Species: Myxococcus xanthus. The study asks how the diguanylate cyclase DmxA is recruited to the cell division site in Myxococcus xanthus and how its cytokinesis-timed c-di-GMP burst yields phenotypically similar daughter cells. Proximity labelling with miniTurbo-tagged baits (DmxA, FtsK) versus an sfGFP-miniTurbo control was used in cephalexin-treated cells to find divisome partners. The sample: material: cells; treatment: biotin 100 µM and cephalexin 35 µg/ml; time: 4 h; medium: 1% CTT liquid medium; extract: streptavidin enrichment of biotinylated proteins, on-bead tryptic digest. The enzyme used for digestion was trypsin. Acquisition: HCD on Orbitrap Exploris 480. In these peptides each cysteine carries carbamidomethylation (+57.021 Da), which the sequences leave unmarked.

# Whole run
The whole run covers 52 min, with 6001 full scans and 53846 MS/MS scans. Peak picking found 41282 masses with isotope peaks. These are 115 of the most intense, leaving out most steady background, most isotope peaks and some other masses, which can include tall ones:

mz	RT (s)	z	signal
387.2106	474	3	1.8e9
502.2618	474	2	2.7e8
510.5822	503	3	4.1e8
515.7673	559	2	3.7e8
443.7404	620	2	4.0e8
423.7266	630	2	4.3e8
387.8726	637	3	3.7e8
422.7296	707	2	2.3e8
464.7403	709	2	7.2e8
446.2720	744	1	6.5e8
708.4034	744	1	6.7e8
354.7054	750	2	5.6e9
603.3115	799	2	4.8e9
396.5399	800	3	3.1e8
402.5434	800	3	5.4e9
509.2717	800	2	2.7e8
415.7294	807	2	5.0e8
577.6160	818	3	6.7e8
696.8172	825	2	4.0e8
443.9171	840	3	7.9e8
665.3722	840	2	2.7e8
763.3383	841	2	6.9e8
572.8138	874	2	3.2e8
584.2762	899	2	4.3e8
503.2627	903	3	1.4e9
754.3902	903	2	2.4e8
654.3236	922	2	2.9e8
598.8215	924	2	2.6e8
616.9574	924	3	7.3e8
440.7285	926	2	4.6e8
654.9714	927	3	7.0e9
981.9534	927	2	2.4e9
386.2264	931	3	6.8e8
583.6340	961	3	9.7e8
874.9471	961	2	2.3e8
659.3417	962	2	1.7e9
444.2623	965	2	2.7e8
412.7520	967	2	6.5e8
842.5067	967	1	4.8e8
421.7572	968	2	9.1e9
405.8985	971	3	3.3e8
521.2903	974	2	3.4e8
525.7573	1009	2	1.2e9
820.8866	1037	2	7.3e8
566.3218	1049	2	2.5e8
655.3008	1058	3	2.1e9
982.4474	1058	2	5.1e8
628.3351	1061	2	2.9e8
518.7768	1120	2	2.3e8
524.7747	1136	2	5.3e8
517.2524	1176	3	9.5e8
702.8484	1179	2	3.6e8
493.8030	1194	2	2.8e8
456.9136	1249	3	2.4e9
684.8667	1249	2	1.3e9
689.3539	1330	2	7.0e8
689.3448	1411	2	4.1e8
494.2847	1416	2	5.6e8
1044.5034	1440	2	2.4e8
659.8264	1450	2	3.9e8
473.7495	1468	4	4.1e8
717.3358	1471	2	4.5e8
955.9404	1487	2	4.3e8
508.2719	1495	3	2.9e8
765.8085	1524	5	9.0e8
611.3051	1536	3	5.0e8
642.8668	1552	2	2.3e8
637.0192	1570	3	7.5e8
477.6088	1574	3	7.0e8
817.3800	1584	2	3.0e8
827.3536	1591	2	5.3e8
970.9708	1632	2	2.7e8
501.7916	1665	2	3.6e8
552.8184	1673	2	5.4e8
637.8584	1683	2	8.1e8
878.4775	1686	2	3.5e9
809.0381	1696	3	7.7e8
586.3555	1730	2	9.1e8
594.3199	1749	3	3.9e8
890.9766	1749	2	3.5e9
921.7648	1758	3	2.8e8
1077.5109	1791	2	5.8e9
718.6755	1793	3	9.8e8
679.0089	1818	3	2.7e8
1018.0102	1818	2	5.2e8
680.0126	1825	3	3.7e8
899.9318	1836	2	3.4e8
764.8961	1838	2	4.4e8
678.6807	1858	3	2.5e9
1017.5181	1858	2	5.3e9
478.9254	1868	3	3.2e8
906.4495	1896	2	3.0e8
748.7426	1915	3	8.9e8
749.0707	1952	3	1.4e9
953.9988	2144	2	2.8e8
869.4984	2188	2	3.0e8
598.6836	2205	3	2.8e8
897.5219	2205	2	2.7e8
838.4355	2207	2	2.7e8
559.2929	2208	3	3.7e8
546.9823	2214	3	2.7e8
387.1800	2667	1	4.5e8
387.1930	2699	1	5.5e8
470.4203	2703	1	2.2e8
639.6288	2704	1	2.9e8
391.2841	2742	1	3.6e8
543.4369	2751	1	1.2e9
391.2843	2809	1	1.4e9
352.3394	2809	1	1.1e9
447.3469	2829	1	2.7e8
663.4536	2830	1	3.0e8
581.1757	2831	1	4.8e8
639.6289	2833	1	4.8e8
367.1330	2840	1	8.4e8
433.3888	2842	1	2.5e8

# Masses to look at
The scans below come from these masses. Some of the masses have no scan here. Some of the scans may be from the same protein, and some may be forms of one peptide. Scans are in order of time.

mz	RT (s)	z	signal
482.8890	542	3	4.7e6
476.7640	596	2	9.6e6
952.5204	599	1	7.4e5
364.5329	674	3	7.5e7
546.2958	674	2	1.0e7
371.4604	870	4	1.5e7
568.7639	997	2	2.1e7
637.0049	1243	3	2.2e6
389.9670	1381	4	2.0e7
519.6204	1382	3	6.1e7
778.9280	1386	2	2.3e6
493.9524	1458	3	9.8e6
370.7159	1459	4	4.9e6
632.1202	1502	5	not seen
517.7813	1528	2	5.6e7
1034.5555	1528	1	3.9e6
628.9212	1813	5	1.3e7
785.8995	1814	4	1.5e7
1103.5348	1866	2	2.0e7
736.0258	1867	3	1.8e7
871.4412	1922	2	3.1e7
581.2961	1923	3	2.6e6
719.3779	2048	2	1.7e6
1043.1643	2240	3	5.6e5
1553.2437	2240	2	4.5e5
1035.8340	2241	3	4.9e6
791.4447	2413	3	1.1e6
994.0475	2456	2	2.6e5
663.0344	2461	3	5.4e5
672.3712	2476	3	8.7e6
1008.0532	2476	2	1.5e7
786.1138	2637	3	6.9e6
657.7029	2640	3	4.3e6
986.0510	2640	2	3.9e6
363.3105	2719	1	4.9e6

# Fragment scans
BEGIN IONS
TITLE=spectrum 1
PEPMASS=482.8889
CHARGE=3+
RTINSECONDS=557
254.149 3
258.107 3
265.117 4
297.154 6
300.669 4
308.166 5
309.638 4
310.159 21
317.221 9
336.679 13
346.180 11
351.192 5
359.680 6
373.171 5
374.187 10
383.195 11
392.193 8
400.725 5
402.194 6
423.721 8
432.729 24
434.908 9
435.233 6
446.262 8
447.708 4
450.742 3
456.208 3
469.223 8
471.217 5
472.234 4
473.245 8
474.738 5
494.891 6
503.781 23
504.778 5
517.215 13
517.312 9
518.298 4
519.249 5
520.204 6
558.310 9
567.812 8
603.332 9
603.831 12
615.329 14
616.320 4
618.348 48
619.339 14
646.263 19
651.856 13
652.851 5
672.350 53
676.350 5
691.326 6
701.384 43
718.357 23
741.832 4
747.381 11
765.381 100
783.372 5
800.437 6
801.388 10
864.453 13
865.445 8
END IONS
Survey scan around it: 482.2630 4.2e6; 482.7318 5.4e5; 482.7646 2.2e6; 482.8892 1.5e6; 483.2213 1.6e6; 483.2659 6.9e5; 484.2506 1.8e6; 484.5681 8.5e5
Peaks accounted for:
- y3 +K(+226.08)GK, 558.310
- y4 +G, 615.329
- y4^2, 308.166
- y5 +G, 672.350
- y5^2, 336.679
- y6 +E, 801.388
- b4, 402.194
- b5 +D, 517.215
- b6 +E, 646.263
- y6-18, 783.372
- y6-18^2, 392.193
- int GGK(+226.08), 469.223
Ranked matches:
#1 SKGEDEEGGK(+226.08)GK (confidence 70%)
#2 SKGEDEEGGKGK(+226.08) (confidence 20%)
Source protein: Aconitate hydratase (acnA, Q1DCK3)

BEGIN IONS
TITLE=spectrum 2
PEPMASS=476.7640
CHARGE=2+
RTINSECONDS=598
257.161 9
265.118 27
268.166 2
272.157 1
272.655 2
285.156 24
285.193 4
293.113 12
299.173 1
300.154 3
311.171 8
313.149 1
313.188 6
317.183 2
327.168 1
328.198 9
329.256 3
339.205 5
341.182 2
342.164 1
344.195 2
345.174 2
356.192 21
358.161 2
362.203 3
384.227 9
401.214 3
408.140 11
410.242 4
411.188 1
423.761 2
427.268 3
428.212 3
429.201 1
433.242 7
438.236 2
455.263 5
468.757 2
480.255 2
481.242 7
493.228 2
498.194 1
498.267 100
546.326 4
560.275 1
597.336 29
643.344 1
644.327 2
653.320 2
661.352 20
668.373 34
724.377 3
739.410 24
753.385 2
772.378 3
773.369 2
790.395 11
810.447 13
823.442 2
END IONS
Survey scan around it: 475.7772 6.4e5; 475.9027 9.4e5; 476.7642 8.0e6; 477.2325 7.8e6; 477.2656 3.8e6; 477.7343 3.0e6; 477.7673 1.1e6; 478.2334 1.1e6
Peaks accounted for:
- y3 +PER, 401.214
- y4 +P, 498.267
- y5 +V, 597.336
- y5^2, 299.173
- y6 +A, 668.373
- y7 +A, 739.410
- y8 +A, 810.447
- b4, 285.156
- b5 +A, 356.192
- b6 +V, 455.263
- y4-18, 480.255
- y4-17, 481.242
- a4, 257.161
- a5, 328.198
- a6, 427.268
- int AVP, 268.166
- int AAAV, 313.188
- int AAVP, 339.205
Ranked matches:
#1 AAAAAVPPER (confidence 99%)
Source protein: Aconitate hydratase (acnA, Q1DCK3)

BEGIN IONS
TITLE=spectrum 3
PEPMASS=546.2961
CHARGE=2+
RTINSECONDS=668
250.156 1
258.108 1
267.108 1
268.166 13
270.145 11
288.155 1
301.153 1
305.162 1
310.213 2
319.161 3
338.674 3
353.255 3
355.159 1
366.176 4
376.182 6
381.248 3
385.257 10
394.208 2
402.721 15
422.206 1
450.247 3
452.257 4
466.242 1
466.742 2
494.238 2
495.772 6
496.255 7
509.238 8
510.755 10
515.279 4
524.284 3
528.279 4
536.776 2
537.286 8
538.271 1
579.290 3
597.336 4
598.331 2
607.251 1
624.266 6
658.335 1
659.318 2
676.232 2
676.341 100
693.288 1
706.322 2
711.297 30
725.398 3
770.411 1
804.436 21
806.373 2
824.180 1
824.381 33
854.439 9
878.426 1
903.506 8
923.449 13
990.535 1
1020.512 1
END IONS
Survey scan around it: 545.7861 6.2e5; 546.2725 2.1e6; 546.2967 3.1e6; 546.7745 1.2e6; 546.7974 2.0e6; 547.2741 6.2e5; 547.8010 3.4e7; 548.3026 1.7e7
Peaks accounted for:
- y3 +QFR, 450.247
- y4 +E, 579.290
- y5 +P, 676.341
- y5^2, 338.674
- y6 +K, 804.436
- y6^2, 402.721
- y7 +V, 903.506
- y7^2, 452.257
- y8 +S, 990.535
- y8^2, 495.772
- b3 +TSV, 288.155
- b7, 770.411
- y2-17, 305.162
- y5-18, 658.335
- y5-17, 659.318
- y6-17^2, 394.208
- b3-18, 270.145
- precursor-18^2, 537.286
- int EQ, 258.108
- int PEQ, 355.159
Ranked matches:
#1 TSVKPEQFR (confidence 99%)
Source protein: Aconitate hydratase (acnA, Q1DCK3)
Probably co-isolated: VHEQPDPLR (2+), giving b3 366.176, y3 385.257, b4 494.238, y5 597.336, y6 725.398, y7 854.439

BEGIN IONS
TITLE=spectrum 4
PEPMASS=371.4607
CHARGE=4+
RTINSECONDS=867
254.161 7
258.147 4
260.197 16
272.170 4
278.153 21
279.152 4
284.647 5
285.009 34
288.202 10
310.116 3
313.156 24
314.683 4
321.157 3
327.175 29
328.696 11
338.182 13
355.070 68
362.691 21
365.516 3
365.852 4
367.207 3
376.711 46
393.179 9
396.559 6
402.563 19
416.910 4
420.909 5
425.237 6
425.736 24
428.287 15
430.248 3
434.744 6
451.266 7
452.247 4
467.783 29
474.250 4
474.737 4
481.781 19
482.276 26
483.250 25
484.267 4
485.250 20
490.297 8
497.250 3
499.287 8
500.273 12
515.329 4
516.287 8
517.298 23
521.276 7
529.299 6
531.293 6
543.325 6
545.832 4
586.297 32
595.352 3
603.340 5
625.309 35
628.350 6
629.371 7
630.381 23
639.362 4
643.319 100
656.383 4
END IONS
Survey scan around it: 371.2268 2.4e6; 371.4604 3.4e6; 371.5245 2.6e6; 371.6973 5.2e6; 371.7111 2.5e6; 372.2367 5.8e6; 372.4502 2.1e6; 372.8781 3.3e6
Peaks accounted for:
- y2 +MK, 278.153
- y3 +D, 393.179
- y4 +K, 521.276
- b2 +RP, 254.161
- b4 +QD, 497.250
- b5^2 +R, 327.175
- b6^2 +V, 376.711
- b7^2 +P, 425.237
- b8^2 +L, 481.781
- b9^2 +K, 545.832
- b10^2 +D, 603.340
- b10^3, 402.563
- precursor-17^4, 367.207
Ranked matches:
#1 RPQDRVPLKDMK (confidence 99%)
Source protein: Aconitate hydratase (acnA, Q1DCK3)

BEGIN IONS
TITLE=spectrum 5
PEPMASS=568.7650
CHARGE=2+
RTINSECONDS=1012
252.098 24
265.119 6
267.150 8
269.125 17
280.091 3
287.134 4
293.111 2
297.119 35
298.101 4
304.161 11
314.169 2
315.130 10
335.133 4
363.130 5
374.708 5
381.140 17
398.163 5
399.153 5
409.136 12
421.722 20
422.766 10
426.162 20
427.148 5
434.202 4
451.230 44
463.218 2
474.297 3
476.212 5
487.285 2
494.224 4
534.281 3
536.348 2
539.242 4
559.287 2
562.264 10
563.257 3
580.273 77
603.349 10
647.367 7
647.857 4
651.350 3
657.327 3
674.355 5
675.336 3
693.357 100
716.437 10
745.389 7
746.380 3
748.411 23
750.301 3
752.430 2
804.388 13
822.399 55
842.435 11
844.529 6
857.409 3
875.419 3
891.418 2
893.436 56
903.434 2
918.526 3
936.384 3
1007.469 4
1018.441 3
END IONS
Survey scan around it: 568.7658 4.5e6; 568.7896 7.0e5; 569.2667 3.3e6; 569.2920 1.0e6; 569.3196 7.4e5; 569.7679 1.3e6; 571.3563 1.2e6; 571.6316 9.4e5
Peaks accounted for:
- y2 +ER, 304.161
- y3 +F, 451.230
- y4 +E, 580.273
- y5 +L, 693.357
- y6 +E, 822.399
- y7 +A, 893.436
- b3 +ENA, 315.130
- y3-17, 434.202
- y4-18, 562.264
- y6-18, 804.388
- y7-18, 875.419
- b3-18, 297.119
- b3-17, 298.101
- b4-18, 426.162
- b4-17, 427.148
- b5-18, 539.242
- a3, 287.134
- int AEL, 314.169
Ranked matches:
#1 ENAELEFER (confidence 99%)
Source protein: Aconitate hydratase (acnA, Q1DCK3)

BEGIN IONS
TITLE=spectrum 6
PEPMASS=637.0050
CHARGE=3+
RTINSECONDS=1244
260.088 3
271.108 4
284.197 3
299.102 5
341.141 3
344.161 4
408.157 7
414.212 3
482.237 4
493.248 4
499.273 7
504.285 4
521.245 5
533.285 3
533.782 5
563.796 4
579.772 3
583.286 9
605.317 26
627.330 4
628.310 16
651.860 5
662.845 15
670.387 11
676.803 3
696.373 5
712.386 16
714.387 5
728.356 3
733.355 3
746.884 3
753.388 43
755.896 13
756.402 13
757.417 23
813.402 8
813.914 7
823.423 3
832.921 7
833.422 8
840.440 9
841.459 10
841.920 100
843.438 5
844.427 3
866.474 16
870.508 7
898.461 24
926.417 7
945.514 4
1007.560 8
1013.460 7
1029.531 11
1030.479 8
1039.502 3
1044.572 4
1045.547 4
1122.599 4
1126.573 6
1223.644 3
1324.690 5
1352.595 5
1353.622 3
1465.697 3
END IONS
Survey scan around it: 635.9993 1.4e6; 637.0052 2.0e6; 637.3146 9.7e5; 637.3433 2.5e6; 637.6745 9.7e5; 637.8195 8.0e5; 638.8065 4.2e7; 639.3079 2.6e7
Peaks accounted for:
- y7, 670.387
- y8 +S, 757.417
- y9 +I, 870.508
- y10 +H, 1007.560
- y10^2, 504.285
- y11 +D, 1122.599
- y12 +T, 1223.644
- y13 +T, 1324.690
- y13^2, 662.845
- y14^2 +V, 712.386
- y15^2 +S, 755.896
- y16^2 +D, 813.402
- y17^2 +G, 841.920
- y18^2 +L, 898.461
- b3 +LLG, 284.197
- b10, 1039.502
- y15-18^2, 746.884
- y17-18^2, 832.921
- int GDS, 260.088
- y15^2 isotope, 756.402
- y17-18^2 isotope, 833.422
Ranked matches:
#1 LLGDSVTTDHISPAGNIAK (confidence 99%)
Source protein: Aconitate hydratase (acnA, Q1DCK3)

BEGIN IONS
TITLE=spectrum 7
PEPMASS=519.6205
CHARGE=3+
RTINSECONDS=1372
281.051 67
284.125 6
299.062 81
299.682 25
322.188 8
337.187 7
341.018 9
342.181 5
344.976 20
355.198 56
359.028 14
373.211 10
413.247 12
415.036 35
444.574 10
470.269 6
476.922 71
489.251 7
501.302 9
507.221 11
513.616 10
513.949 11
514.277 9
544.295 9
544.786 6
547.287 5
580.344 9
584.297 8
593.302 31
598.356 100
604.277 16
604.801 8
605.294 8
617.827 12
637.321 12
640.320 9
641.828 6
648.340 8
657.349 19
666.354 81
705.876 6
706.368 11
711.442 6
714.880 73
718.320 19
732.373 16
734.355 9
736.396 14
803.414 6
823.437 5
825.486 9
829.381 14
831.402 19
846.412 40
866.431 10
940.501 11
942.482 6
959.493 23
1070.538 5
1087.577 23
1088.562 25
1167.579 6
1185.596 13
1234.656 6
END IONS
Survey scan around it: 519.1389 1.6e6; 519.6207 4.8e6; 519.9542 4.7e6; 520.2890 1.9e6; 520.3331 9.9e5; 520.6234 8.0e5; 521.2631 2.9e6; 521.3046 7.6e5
Peaks accounted for:
- y3 +EPK, 373.211
- y4 +K, 501.302
- y5 +P, 598.356
- y5^2, 299.682
- y6 +L, 711.442
- y7 +N, 825.486
- y7^2, 413.247
- y8 +D, 940.501
- y9 +F, 1087.577
- y9^2, 544.295
- y10 +F, 1234.656
- y10^2, 617.827
- y11^2 +P, 666.354
- y11^3, 444.574
- y12^2 +P, 714.880
- y12^3, 476.922
- b4, 470.269
- b6 +FD, 732.373
- b7 +N, 846.412
- b8 +L, 959.493
- b11^2 +PKE, 657.349
- b12^2 +P, 705.876
- y3-18, 355.198
- y5-18, 580.344
- y9-17, 1070.538
- y12-17^2, 706.368
- b7-17, 829.381
- b8-17, 942.482
- b11-18^2, 648.340
- precursor-18^3, 513.616
- precursor-17^3, 513.949
- int PPF, 342.181
- int PPFF, 489.251
- int PFFD, 507.221
- int PPFFD, 604.277
- int PPFFDN, 718.320
- int PFFDNL, 734.355
Ranked matches:
#1 KPPFFDNLPKEPK (confidence 99%)
Source protein: Aconitate hydratase (acnA, Q1DCK3)

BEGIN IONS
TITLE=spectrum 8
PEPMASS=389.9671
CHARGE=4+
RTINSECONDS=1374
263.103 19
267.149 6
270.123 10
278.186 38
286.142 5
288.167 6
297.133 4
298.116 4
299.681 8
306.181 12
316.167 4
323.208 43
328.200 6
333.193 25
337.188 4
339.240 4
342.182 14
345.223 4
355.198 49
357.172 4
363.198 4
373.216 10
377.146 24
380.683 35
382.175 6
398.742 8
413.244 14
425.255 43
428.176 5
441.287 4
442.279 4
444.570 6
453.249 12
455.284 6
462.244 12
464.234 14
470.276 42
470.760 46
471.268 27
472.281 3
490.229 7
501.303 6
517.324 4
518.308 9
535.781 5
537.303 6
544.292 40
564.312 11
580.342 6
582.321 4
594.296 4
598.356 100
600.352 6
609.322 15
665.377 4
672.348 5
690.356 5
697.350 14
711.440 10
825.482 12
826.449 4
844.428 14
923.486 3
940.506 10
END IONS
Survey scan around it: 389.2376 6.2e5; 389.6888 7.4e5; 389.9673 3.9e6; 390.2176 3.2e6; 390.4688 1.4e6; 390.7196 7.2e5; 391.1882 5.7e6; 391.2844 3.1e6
The same neutral mass as scan 7, in a different charge state and at about the same time. The peaks in common include that scan's y5, y5^2, y6, y7, y7^2, y8, y9^2 and y11^3.
Peaks accounted for:
- y4, 501.303
- y5 +P, 598.356
- y5^2, 299.681
- y6 +L, 711.440
- y7 +N, 825.482
- y7^2, 413.244
- y8 +D, 940.506
- y8^2, 470.760
- y9^2 +F, 544.292
- y9^3, 363.198
- y11^3 +PF, 444.570
- b3 +KPP, 323.208
- b4 +F, 470.276
- y3-18, 355.198
- y5-18, 580.342
- y8-17, 923.486
- y8-17^2, 462.244
- y9-17^2, 535.781
- b3-17, 306.181
- b4-17, 453.249
- a4, 442.279
- int FD, 263.103
- int LPK, 339.240
- int PPF, 342.182
- int FDN, 377.146
- int FDNL, 490.229
Ranked matches:
#1 KPPFFDNLPKEPK (confidence 99%)
Source protein: Aconitate hydratase (acnA, Q1DCK3)

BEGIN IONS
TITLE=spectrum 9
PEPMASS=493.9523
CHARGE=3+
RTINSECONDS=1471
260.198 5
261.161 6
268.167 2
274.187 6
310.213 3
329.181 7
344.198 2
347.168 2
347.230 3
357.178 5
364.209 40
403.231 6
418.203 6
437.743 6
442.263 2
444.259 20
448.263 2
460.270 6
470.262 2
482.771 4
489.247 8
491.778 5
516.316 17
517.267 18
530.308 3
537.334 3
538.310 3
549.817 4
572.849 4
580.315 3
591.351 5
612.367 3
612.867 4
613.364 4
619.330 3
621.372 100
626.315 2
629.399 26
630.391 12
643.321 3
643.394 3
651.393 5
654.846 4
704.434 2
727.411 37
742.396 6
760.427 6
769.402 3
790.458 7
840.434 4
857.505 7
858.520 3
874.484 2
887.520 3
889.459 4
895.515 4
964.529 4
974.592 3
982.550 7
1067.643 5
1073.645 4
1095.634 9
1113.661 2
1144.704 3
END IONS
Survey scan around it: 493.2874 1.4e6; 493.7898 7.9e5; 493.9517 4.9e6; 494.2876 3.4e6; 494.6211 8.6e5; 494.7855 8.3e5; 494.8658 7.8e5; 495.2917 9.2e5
Peaks accounted for:
- y2 +LK, 260.198
- y3 +S, 347.230
- y5 +PF, 591.351
- y6 +L, 704.434
- y8 +NR, 974.592
- y9 +V, 1073.645
- y9^2, 537.334
- y10 +A, 1144.704
- y10^2, 572.849
- y11^2 +P, 621.372
- y12^3 +H, 460.270
- y11-18^2, 612.367
- y11-17^2, 612.867
- int PAV, 268.167
- int PAVNR, 538.310
- int PAVNRL, 651.393
- y11-17^2 isotope, 613.364
Ranked matches:
#1 THPAVNRLPFSLK (confidence 99%)
Source protein: Aconitate hydratase (acnA, Q1DCK3)
Probably co-isolated: IFPLVAGDR (2+), giving b2 261.161, y3 347.168, y4 418.203, y7 727.411, y8 874.484

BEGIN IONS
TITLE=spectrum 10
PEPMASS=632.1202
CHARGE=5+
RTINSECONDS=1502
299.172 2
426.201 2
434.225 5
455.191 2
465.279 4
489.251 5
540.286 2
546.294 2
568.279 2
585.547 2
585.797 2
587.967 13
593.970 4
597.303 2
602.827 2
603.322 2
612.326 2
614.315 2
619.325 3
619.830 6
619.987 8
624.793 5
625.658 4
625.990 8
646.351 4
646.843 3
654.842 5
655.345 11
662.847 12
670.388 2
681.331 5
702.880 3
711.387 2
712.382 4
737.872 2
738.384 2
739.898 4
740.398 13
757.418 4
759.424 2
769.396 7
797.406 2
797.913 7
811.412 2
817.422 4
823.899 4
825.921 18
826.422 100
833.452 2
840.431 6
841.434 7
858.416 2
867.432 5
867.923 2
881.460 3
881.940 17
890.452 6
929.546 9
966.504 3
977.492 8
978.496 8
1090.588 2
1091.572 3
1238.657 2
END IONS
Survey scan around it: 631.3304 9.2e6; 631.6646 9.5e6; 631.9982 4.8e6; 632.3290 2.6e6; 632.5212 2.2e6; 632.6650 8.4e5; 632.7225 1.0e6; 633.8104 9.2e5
Against scan 6, the neutral mass is about 1247.57 Da heavier. The peaks in common include that scan's y7, y8, y13^2 and y14^2.
Peaks accounted for:
- y7, 670.388
- y8 +S, 757.418
- y12^2, 612.326
- y13^2 +T, 662.847
- y14^2 +V, 712.382
- b12^2, 624.793
- b13^2 +L, 681.331
- b14^2 +L, 737.872
- b16^2 +GD, 823.899
- b17^2 +S, 867.432
- y8-17, 740.398
- y12-18^2, 603.322
- b17-18^2, 858.416
- precursor-64^5, 619.325
Ranked matches:
#1 ATQDIHGAHVM(+15.99)ALLGDSVTTDHISPAGNIAK (confidence 90%)
Source protein: Aconitate hydratase (acnA, Q1DCK3)
Probably co-isolated: LQGDGLAFIHAGGTLHER (3+), giving b3 299.172, b7 655.345, y7 769.396, y8 840.431, y9 977.492

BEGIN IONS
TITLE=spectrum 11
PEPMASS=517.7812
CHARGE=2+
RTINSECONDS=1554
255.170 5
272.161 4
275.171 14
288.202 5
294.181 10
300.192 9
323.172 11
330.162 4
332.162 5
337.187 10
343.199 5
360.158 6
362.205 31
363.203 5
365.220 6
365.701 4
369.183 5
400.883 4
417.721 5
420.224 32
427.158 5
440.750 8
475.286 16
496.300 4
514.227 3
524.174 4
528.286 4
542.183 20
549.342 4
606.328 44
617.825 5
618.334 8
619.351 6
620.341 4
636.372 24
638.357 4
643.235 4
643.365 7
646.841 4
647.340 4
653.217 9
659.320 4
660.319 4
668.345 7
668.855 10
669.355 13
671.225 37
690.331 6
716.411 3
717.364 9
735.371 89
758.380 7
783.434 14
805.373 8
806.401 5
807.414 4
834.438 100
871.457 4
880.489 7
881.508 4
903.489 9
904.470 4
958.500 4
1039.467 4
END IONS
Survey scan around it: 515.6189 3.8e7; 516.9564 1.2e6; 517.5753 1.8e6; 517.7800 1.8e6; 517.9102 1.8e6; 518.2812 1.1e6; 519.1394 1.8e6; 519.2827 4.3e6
Peaks accounted for:
- y3 +AGK, 275.171
- y4 +S, 362.205
- y5 +L, 475.286
- y6 +M, 606.328
- y7 +E, 735.371
- y8 +V, 834.438
- y8^2, 417.721
- b3 +SLV, 300.192
- y7-18, 717.364
- int LSA, 272.161
- int MLS, 332.162
- int VEM, 360.158
Ranked matches:
#1 SLVEMLSAGK (confidence 99%)
Source protein: Aconitate hydratase (acnA, Q1DCK3)

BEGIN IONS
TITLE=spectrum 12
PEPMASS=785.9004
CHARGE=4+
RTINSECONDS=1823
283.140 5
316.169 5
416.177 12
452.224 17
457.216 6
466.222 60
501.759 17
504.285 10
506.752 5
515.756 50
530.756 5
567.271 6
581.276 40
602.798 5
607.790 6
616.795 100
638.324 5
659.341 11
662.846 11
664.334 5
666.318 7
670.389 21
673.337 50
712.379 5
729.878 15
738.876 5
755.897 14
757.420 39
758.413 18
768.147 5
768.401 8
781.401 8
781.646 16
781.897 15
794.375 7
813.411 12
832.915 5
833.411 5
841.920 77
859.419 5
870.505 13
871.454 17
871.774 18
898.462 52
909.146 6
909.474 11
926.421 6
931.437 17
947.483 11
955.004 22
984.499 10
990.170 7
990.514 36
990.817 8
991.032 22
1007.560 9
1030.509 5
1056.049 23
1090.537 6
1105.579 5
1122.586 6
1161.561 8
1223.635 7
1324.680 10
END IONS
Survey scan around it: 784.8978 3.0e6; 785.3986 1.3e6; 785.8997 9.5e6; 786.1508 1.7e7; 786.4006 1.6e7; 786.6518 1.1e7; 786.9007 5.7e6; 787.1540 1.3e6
Compared with scan 10, this peptide measures about 15.99 Da lighter. Shared peaks include scan 10's y7, y8, y13^2 and y14^2. Shifted by that mass, divided by the ion's charge: scan 10's b12^2 to 616.795, b13^2 to 673.337, b14^2 to 729.878, b17^2 to 859.419.
Peaks accounted for:
- y7, 670.389
- y8 +S, 757.420
- y9 +I, 870.505
- y10 +H, 1007.560
- y10^2, 504.285
- y11 +D, 1122.586
- y12 +T, 1223.635
- y13 +T, 1324.680
- y13^2, 662.846
- y14^2 +V, 712.379
- y15^2 +S, 755.897
- y16^2 +D, 813.411
- y17^2 +G, 841.920
- y18^2 +L, 898.462
- y19^2 +L, 955.004
- y20^2 +A, 990.514
- y21^2 +M, 1056.049
- y22^2 +V, 1105.579
- y26^3, 871.454
- y27^3 +I, 909.146
- y28^3 +D, 947.483
- y29^3 +Q, 990.170
- b4, 416.177
- b6 +IH, 666.318
- b8 +GA, 794.375
- b9 +H, 931.437
- b9^2, 466.222
- b10 +V, 1030.509
- b10^2, 515.756
- b11^2 +M, 581.276
- b12^2 +A, 616.795
- b13^2 +L, 673.337
- b14^2 +L, 729.878
- b17^2 +GDS, 859.419
- y17-18^2, 832.915
- y17-17^2, 833.411
- b3-18, 283.140
- b9-18^2, 457.216
- b10-18^2, 506.752
- b12-18^2, 607.790
- b13-18^2, 664.334
- a6, 638.324
- precursor-18^4, 781.401
- precursor-17^4, 781.646
- int MAL, 316.169
- precursor-17^4 isotope, 781.897
- y27^3 isotope, 909.474
Ranked matches:
#1 ATQDIHGAHVMALLGDSVTTDHISPAGNIAK (confidence 99%)
Source protein: Aconitate hydratase (acnA, Q1DCK3)

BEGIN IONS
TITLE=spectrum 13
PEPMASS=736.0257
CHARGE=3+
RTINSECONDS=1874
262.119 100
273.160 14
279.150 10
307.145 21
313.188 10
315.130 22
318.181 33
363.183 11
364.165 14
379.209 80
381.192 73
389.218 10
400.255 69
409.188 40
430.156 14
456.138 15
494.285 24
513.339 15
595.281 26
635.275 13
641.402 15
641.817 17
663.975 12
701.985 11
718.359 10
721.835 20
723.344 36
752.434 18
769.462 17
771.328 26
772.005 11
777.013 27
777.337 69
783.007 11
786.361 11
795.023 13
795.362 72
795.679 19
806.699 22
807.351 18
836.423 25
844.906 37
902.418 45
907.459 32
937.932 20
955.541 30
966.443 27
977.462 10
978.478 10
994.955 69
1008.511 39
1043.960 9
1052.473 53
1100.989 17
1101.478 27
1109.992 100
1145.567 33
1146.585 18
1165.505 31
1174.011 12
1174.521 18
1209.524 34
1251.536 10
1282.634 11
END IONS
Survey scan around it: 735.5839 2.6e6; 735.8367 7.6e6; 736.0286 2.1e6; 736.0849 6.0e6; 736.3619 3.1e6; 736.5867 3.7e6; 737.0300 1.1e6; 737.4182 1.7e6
Peaks accounted for:
- y4, 400.255
- y5 +L, 513.339
- y6 +Q, 641.402
- y7 +Q, 769.462
- y8 +W, 955.541
- b6, 635.275
- b12, 1251.536
- y7-17, 752.434
Ranked matches:
#1 SQYANAMEGDALWQQLPVGK (confidence 90%)
Source protein: Aconitate hydratase (acnA, Q1DCK3)
Probably co-isolated: GFGFIAQDDGGADVFCHHTAIQTDGFR (4+), giving b3 262.119, y3 379.209, b4 409.188, y6 723.344, y9 1008.511, y11 1282.634

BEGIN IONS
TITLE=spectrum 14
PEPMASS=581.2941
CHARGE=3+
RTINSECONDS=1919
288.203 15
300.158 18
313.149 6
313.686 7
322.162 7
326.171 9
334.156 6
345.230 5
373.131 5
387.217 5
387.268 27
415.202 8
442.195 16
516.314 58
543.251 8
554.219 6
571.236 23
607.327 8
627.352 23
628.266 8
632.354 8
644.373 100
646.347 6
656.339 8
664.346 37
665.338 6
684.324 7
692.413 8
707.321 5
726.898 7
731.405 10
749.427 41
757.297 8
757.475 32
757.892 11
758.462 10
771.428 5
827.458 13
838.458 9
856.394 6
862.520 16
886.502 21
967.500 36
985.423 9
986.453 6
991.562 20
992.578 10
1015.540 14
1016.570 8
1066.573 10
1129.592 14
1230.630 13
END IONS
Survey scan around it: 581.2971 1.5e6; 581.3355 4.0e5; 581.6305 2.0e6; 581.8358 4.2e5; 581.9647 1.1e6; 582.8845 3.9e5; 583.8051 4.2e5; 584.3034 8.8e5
Peaks accounted for:
- y2 +IR, 288.203
- y3 +V, 387.268
- y4 +E, 516.314
- y5 +Q, 644.373
- y7 +EI, 886.502
- y8 +E, 1015.540
- y9 +N, 1129.592
- y10 +T, 1230.630
- y11^2 +P, 664.346
- b3 +DIW, 415.202
- b7, 856.394
- b8 +E, 985.423
- y5-17, 627.352
- y5-18^2, 313.686
- int PTN, 313.149
- int PTNE, 442.195
- int PTNEE, 571.236
- int PTNEEI, 684.324
Ranked matches:
#1 DIWPTNEEIQEVIR (confidence 99%)
Source protein: Aconitate hydratase (acnA, Q1DCK3)

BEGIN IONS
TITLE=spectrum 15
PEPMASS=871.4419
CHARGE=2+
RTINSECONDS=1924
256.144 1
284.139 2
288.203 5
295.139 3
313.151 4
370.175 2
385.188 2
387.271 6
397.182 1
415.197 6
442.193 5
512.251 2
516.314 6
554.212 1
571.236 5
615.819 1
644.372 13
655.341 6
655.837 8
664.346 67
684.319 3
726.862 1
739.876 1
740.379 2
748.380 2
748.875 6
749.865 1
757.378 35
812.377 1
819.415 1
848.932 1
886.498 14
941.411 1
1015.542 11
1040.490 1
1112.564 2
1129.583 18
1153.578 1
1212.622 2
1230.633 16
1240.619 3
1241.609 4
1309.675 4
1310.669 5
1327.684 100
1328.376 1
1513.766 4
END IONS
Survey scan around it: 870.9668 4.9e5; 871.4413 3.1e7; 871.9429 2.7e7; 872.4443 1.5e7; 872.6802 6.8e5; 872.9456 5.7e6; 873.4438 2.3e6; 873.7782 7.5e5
The same neutral mass as scan 14, in a different charge state and at about the same time. The peaks in common include scan 14's y3, y4, y5, y7, y8, y9, y10 and y11^2.
Peaks accounted for:
- y2 +IR, 288.203
- y3 +V, 387.271
- y4 +E, 516.314
- y5 +Q, 644.372
- y7 +EI, 886.498
- y8 +E, 1015.542
- y9 +N, 1129.583
- y10 +T, 1230.633
- y10^2, 615.819
- y11 +P, 1327.684
- y11^2, 664.346
- y12 +W, 1513.766
- y12^2, 757.378
- b3 +DIW, 415.197
- b4 +P, 512.251
- y9-17, 1112.564
- y10-18, 1212.622
- y11-18, 1309.675
- y11-17, 1310.669
- y11-18^2, 655.341
- y11-17^2, 655.837
- y12-18^2, 748.380
- y12-17^2, 748.875
- int WP-28, 256.144
- int WP, 284.139
- int PTN-18, 295.139
- int PTN, 313.151
- int WPT, 385.188
- int PTNE, 442.193
- int PTNEE, 571.236
- int PTNEEI, 684.319
Ranked matches:
#1 DIWPTNEEIQEVIR (confidence 99%)
Source protein: Aconitate hydratase (acnA, Q1DCK3)

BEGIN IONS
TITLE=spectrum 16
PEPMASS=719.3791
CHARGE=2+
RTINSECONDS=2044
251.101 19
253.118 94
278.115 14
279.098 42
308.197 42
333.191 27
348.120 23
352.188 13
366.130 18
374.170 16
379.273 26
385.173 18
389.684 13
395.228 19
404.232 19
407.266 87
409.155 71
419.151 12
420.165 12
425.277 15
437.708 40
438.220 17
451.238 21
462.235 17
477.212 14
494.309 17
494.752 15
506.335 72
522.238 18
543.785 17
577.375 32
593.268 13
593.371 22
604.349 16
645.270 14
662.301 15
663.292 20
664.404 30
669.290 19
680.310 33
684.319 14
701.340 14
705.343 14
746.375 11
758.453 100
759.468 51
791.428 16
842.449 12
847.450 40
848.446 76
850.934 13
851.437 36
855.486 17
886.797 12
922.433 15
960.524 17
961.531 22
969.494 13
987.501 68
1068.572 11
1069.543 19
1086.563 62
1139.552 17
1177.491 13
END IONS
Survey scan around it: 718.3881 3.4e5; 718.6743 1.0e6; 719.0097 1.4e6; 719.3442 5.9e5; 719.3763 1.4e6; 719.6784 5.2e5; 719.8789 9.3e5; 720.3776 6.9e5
Peaks accounted for:
- y2 +AY, 253.118
- y3 +V, 352.188
- y7, 758.453
- b3 +MNY, 409.155
- b4 +L, 522.238
- b5 +A, 593.268
- b6 +S, 680.310
- b9 +PPL, 987.501
- b10 +V, 1086.563
- b6-18, 662.301
- b6-17, 663.292
- b9-18, 969.494
- b10-18, 1068.572
- b10-17, 1069.543
- int PPL, 308.197
- int SPPL, 395.228
- int PPLV, 407.266
- int NYLA, 462.235
- int PPLVV, 506.335
- int PPLVVA, 577.375
Ranked matches:
#1 MNYLASPPLVVAY (confidence 99%)
Source protein: Aconitate hydratase (acnA, Q1DCK3)

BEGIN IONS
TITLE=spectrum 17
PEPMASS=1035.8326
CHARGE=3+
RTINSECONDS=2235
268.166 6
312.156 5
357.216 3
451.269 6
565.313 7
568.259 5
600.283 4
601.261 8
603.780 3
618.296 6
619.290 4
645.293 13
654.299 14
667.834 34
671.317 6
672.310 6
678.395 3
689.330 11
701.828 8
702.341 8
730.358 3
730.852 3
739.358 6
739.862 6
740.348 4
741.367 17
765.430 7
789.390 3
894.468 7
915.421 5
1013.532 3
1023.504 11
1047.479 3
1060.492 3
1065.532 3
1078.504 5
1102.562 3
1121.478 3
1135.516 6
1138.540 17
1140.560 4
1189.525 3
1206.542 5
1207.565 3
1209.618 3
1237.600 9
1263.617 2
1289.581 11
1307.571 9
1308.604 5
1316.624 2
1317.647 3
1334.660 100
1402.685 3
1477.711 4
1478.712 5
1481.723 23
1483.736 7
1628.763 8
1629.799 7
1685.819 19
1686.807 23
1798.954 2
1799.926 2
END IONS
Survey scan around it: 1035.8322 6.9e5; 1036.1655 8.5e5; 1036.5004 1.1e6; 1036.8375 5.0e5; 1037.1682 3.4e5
Peaks accounted for:
- y3 +YLR, 451.269
- y4 +N, 565.313
- y5 +L, 678.395
- y6 +S, 765.430
- y7 +E, 894.468
- y8 +E, 1023.504
- y9 +D, 1138.540
- y10 +V, 1237.600
- y11 +P, 1334.660
- y11^2, 667.834
- y12 +F, 1481.723
- y12^2, 741.367
- y13 +F, 1628.763
- y14 +G, 1685.819
- b4, 357.216
- b6 +NM(+15.99), 618.296
- b7 +A, 689.330
- b9 +PE, 915.421
- b10 +Y, 1078.504
- b11 +G, 1135.516
- b12 +A, 1206.542
- b13 +T, 1307.571
- b15 +IG, 1477.711
- y11-18, 1316.624
- y11-17, 1317.647
- b3-18, 268.166
- b6-18, 600.283
- b6-17, 601.261
- b7-18, 671.317
- b7-17, 672.310
- b10-18, 1060.492
- b12-17, 1189.525
- b13-18, 1289.581
- b14-18, 1402.685
- int PVD, 312.156
- b15 isotope, 1478.712
Ranked matches:
#1 ATIANM(+15.99)APEYGATIGFFPVDEESLNYLR (confidence 99%)
Source protein: Aconitate hydratase (acnA, Q1DCK3)

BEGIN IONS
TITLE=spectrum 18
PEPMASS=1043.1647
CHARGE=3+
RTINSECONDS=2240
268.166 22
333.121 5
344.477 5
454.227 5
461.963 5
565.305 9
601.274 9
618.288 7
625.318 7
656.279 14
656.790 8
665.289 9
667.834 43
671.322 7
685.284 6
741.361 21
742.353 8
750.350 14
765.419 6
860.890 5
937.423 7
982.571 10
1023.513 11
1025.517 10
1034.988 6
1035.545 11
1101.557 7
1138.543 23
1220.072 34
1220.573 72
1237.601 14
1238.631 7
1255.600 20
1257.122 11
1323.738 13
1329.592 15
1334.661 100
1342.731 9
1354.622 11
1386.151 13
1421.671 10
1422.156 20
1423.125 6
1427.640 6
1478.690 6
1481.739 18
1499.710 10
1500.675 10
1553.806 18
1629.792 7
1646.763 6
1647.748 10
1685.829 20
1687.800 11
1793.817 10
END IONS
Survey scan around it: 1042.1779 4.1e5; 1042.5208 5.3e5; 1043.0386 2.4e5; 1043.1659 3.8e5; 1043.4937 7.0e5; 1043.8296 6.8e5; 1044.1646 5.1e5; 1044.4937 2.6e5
Against scan 17, this peptide measures about 22.00 Da heavier. The peaks in common include that scan's y8, y9, y10, y11, y11^2, y12, y12^2 and y14. Shifted by that mass: that scan's b9 to 937.423, b13 to 1329.592, b15 to 1499.710.
Peaks accounted for:
- y4, 565.305
- y6 +SL, 765.419
- y8 +EE, 1023.513
- y9 +D, 1138.543
- y10 +V, 1237.601
- y11 +P, 1334.661
- y11^2, 667.834
- y12 +F, 1481.739
- y12^2, 741.361
- y14 +GF, 1685.829
- y21^2, 1220.072
- y22^2 +A, 1255.600
- y24^2 +NM(+15.99), 1386.151
- y25^2 +A, 1421.671
- b6, 618.288
- b9 +APE(+21.98), 937.423
- b13, 1329.592
- b15 +IG, 1499.710
- b16 +F, 1646.763
- b17 +F, 1793.817
- y10-17, 1220.573
- b3-18, 268.166
- b5-17, 454.227
- b6-17, 601.274
- b7-18, 671.322
- int ANM(+15.99), 333.121
Ranked matches:
#1 ATIANM(+15.99)APEYGATIGFFPVDEESLNYLR with a sodium ion in place of a proton (+21.982 Da); the site is not settled (confidence 90%)
Source protein: Aconitate hydratase (acnA, Q1DCK3)

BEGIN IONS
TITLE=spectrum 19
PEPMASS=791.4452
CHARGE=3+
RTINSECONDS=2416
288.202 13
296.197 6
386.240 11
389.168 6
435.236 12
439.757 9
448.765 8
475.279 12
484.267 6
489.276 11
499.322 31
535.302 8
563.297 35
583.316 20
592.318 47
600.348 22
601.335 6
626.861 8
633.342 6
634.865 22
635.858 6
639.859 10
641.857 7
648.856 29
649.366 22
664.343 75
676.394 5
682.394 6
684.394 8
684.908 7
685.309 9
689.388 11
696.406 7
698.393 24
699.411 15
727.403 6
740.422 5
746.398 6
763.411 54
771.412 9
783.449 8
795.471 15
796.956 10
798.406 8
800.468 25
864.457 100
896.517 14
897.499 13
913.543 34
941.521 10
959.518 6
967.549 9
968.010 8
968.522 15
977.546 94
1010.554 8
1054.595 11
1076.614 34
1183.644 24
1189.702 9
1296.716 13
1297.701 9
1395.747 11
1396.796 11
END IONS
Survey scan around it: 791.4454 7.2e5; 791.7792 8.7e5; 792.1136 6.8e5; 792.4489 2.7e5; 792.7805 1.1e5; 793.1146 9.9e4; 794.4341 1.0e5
Peaks accounted for:
- y2 +LR, 288.202
- y3 +M(+15.99), 435.236
- y4 +Q, 563.297
- y5 +T, 664.343
- y6 +V, 763.411
- y7 +T, 864.457
- y8 +L, 977.546
- y8^2, 489.276
- y9 +V, 1076.614
- y10 +L, 1189.702
- b4, 386.240
- b5 +L, 499.322
- b9, 795.471
- b10 +T, 896.517
- b10^2, 448.765
- b11 +A, 967.549
- b13 +TD, 1183.644
- b13^2, 592.318
- b14 +L, 1296.716
- b14^2, 648.856
- b15^2 +V, 698.393
- y5-64, 600.348
- y6-64, 699.411
- y8-64, 913.543
- b10-18^2, 439.757
- b11-18^2, 475.279
- b13-18^2, 583.316
- b14-18^2, 639.859
- b15-18^2, 689.388
- b17-17^2, 796.956
- int TATD, 389.168
Ranked matches:
#1 LSGKLPAGATATDLVLTVTQM(+15.99)LR (confidence 99%)
Source protein: Aconitate hydratase (acnA, Q1DCK3)

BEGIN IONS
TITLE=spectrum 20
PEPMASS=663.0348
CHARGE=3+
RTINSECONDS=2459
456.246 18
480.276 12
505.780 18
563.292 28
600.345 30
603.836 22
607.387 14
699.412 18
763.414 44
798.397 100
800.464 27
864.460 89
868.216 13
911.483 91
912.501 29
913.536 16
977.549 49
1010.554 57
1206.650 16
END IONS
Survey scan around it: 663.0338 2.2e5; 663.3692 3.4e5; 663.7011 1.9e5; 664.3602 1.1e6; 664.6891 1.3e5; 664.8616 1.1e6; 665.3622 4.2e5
Compared with scan 19, the neutral mass is about 385.23 Da lighter. The peaks in common include that scan's y4, y6, y7 and y8. Moved by the same mass: scan 19's b13 to 798.397 (b9 here), b14 to 911.483 (b10 here).
Peaks accounted for:
- y4, 563.292
- y6 +VT, 763.414
- y7 +T, 864.460
- y8 +L, 977.549
- b9, 798.397
- b10 +L, 911.483
- b11 +V, 1010.554
- y5-64, 600.345
- y6-64, 699.412
- y7-64, 800.464
- y8-18^2, 480.276
Ranked matches:
#1 LPAGATATDLVLTVTQM(+15.99)LR (confidence 90%)
Source protein: Aconitate hydratase (acnA, Q1DCK3)

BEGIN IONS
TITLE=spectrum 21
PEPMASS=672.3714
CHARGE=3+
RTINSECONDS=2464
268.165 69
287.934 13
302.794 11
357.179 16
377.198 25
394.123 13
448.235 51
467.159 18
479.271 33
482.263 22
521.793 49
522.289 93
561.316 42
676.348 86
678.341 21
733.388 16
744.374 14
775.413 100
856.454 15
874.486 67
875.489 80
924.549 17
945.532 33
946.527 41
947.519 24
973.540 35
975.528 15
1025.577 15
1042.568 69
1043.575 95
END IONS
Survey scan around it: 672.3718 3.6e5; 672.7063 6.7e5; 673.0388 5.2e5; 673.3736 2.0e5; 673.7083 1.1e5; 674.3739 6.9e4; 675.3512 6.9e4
Peaks accounted for:
- y3 +AMR, 377.198
- y4 +A, 448.235
- y5 +L, 561.316
- y6 +D, 676.348
- y7 +V, 775.413
- y8 +V, 874.486
- y9 +A, 945.532
- y10 +P, 1042.568
- y10^2, 521.793
- b9, 973.540
- b8-18, 856.454
- int VPA, 268.165
- int LQD, 357.179
- int PAVVD, 482.263
Ranked matches:
#1 VLLQDFTGVPAVVDLAAMR (confidence 90%)
Source protein: Aconitate hydratase (acnA, Q1DCK3)

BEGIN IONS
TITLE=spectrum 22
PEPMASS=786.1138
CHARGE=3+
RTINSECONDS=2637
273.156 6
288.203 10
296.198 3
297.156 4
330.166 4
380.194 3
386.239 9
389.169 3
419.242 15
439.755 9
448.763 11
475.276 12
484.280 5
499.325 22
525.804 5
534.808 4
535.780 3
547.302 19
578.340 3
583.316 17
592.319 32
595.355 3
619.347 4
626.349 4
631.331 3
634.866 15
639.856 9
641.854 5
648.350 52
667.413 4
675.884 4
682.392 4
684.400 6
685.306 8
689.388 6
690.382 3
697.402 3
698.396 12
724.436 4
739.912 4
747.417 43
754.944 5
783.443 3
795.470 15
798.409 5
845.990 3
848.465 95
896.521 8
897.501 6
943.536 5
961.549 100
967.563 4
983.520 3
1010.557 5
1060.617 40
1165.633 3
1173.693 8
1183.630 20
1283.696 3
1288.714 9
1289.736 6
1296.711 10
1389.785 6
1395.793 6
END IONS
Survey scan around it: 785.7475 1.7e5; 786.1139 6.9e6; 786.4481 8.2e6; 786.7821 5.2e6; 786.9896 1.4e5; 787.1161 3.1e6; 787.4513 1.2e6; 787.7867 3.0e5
Relative to scan 19, the neutral mass is about 15.99 Da lighter. Shared peaks include scan 19's b10, b10^2, b11, b13, b13^2, b14, b15^2 and y2. Shifted by that mass: that scan's y3 to 419.242, y4 to 547.302, y5 to 648.350, y6 to 747.417, y7 to 848.465.
Peaks accounted for:
- y2 +LR, 288.203
- y3 +M, 419.242
- y4 +Q, 547.302
- y5 +T, 648.350
- y6 +V, 747.417
- y7 +T, 848.465
- y8 +L, 961.549
- y9 +V, 1060.617
- y10 +L, 1173.693
- y11 +D, 1288.714
- y12 +T, 1389.785
- b4, 386.239
- b5 +L, 499.325
- b7 +PA, 667.413
- b8 +G, 724.436
- b9 +A, 795.470
- b10 +T, 896.521
- b10^2, 448.763
- b11 +A, 967.563
- b11^2, 484.280
- b12^2 +T, 534.808
- b13 +D, 1183.630
- b13^2, 592.319
- b14 +L, 1296.711
- b15 +V, 1395.793
- b15^2, 698.396
- b16^2 +L, 754.944
- y5-17, 631.331
- y8-18, 943.536
- b10-18^2, 439.755
- b11-18^2, 475.276
- b12-18^2, 525.804
- b13-18, 1165.633
- b13-18^2, 583.316
- b14-18^2, 639.856
- b15-18^2, 689.388
- b18-18^2, 845.990
- int SGK, 273.156
- int PAGA, 297.156
- int TDL, 330.166
- int TATD, 389.169
Ranked matches:
#1 LSGKLPAGATATDLVLTVTQMLR (confidence 99%)
Source protein: Aconitate hydratase (acnA, Q1DCK3)

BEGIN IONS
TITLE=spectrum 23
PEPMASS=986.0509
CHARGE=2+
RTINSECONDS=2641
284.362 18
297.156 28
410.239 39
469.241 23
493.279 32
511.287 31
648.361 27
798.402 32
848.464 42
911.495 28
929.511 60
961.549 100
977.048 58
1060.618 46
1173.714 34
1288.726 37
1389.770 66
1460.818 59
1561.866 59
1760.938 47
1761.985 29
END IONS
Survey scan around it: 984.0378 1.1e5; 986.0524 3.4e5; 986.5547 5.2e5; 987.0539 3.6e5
Compared with scan 20, the neutral mass is about 16.00 Da lighter. Shared peaks include that scan's b9 and b10. Moved by the same mass: that scan's y7 to 848.464, y8 to 961.549.
Peaks accounted for:
- y5, 648.361
- y7 +TV, 848.464
- y8 +L, 961.549
- y9 +V, 1060.618
- y10 +L, 1173.714
- y11 +D, 1288.726
- y12 +T, 1389.770
- y13 +A, 1460.818
- y14 +T, 1561.866
- y17 +AGA, 1760.938
- y18^2 +P, 929.511
- b5, 410.239
- b6 +T, 511.287
- b9 +ATD, 798.402
- b10 +L, 911.495
- b6-18, 493.279
- precursor-18^2, 977.048
- int PAGA, 297.156
- int PAGATA, 469.241
Ranked matches:
#1 LPAGATATDLVLTVTQMLR (confidence 99%)
Source protein: Aconitate hydratase (acnA, Q1DCK3)

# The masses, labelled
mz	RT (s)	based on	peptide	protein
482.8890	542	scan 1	SKGEDEEGGK(+226.08)GK (site uncertain)	acnA
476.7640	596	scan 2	AAAAAVPPER	acnA
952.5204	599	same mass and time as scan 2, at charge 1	AAAAAVPPER	acnA
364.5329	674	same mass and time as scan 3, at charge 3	TSVKPEQFR	acnA
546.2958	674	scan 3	TSVKPEQFR	acnA
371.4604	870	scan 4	RPQDRVPLKDMK	acnA
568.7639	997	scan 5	ENAELEFER	acnA
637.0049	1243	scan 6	LLGDSVTTDHISPAGNIAK	acnA
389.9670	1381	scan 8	KPPFFDNLPKEPK	acnA
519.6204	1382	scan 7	KPPFFDNLPKEPK	acnA
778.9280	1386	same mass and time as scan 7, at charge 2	KPPFFDNLPKEPK	acnA
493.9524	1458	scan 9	THPAVNRLPFSLK	acnA
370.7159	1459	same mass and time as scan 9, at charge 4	THPAVNRLPFSLK	acnA
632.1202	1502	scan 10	ATQDIHGAHVM(+15.99)ALLGDSVTTDHISPAGNIAK	acnA
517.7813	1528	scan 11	SLVEMLSAGK	acnA
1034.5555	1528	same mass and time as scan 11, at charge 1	SLVEMLSAGK	acnA
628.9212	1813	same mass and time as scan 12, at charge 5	ATQDIHGAHVMALLGDSVTTDHISPAGNIAK	acnA
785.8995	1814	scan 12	ATQDIHGAHVMALLGDSVTTDHISPAGNIAK	acnA
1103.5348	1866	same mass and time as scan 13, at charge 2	SQYANAMEGDALWQQLPVGK	acnA
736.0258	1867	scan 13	SQYANAMEGDALWQQLPVGK	acnA
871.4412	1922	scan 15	DIWPTNEEIQEVIR	acnA
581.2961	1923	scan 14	DIWPTNEEIQEVIR	acnA
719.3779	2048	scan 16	MNYLASPPLVVAY	acnA
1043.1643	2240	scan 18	ATIANM(+15.99)APEYGATIGFFPVDEESLNYLR + a sodium ion in place of a proton (+21.982 Da) (site open)	acnA
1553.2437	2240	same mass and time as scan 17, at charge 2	ATIANM(+15.99)APEYGATIGFFPVDEESLNYLR	acnA
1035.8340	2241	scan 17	ATIANM(+15.99)APEYGATIGFFPVDEESLNYLR	acnA
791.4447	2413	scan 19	LSGKLPAGATATDLVLTVTQM(+15.99)LR	acnA
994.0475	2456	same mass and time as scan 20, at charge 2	LPAGATATDLVLTVTQM(+15.99)LR	acnA
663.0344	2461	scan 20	LPAGATATDLVLTVTQM(+15.99)LR	acnA
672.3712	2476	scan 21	VLLQDFTGVPAVVDLAAMR	acnA
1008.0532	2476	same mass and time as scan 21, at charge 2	VLLQDFTGVPAVVDLAAMR	acnA
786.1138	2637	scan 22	LSGKLPAGATATDLVLTVTQMLR	acnA
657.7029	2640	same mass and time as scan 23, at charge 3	LPAGATATDLVLTVTQMLR	acnA
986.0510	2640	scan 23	LPAGATATDLVLTVTQMLR	acnA
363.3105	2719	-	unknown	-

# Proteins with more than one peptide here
- Scans 1, 2, 3, 4, 5, 6, 7, 8, 9, 10, 11, 12, 13, 14, 15, 16, 17, 18, 19, 20, 21, 22 and 23: 17 peptides of Aconitate hydratase (acnA, Q1DCK3). These scans cover residues 29-41, 84-102, 142-150, 248-270, 295-322, 374-385, 391-422, 562-574, 602-644 and 659-702 of its 909 residues.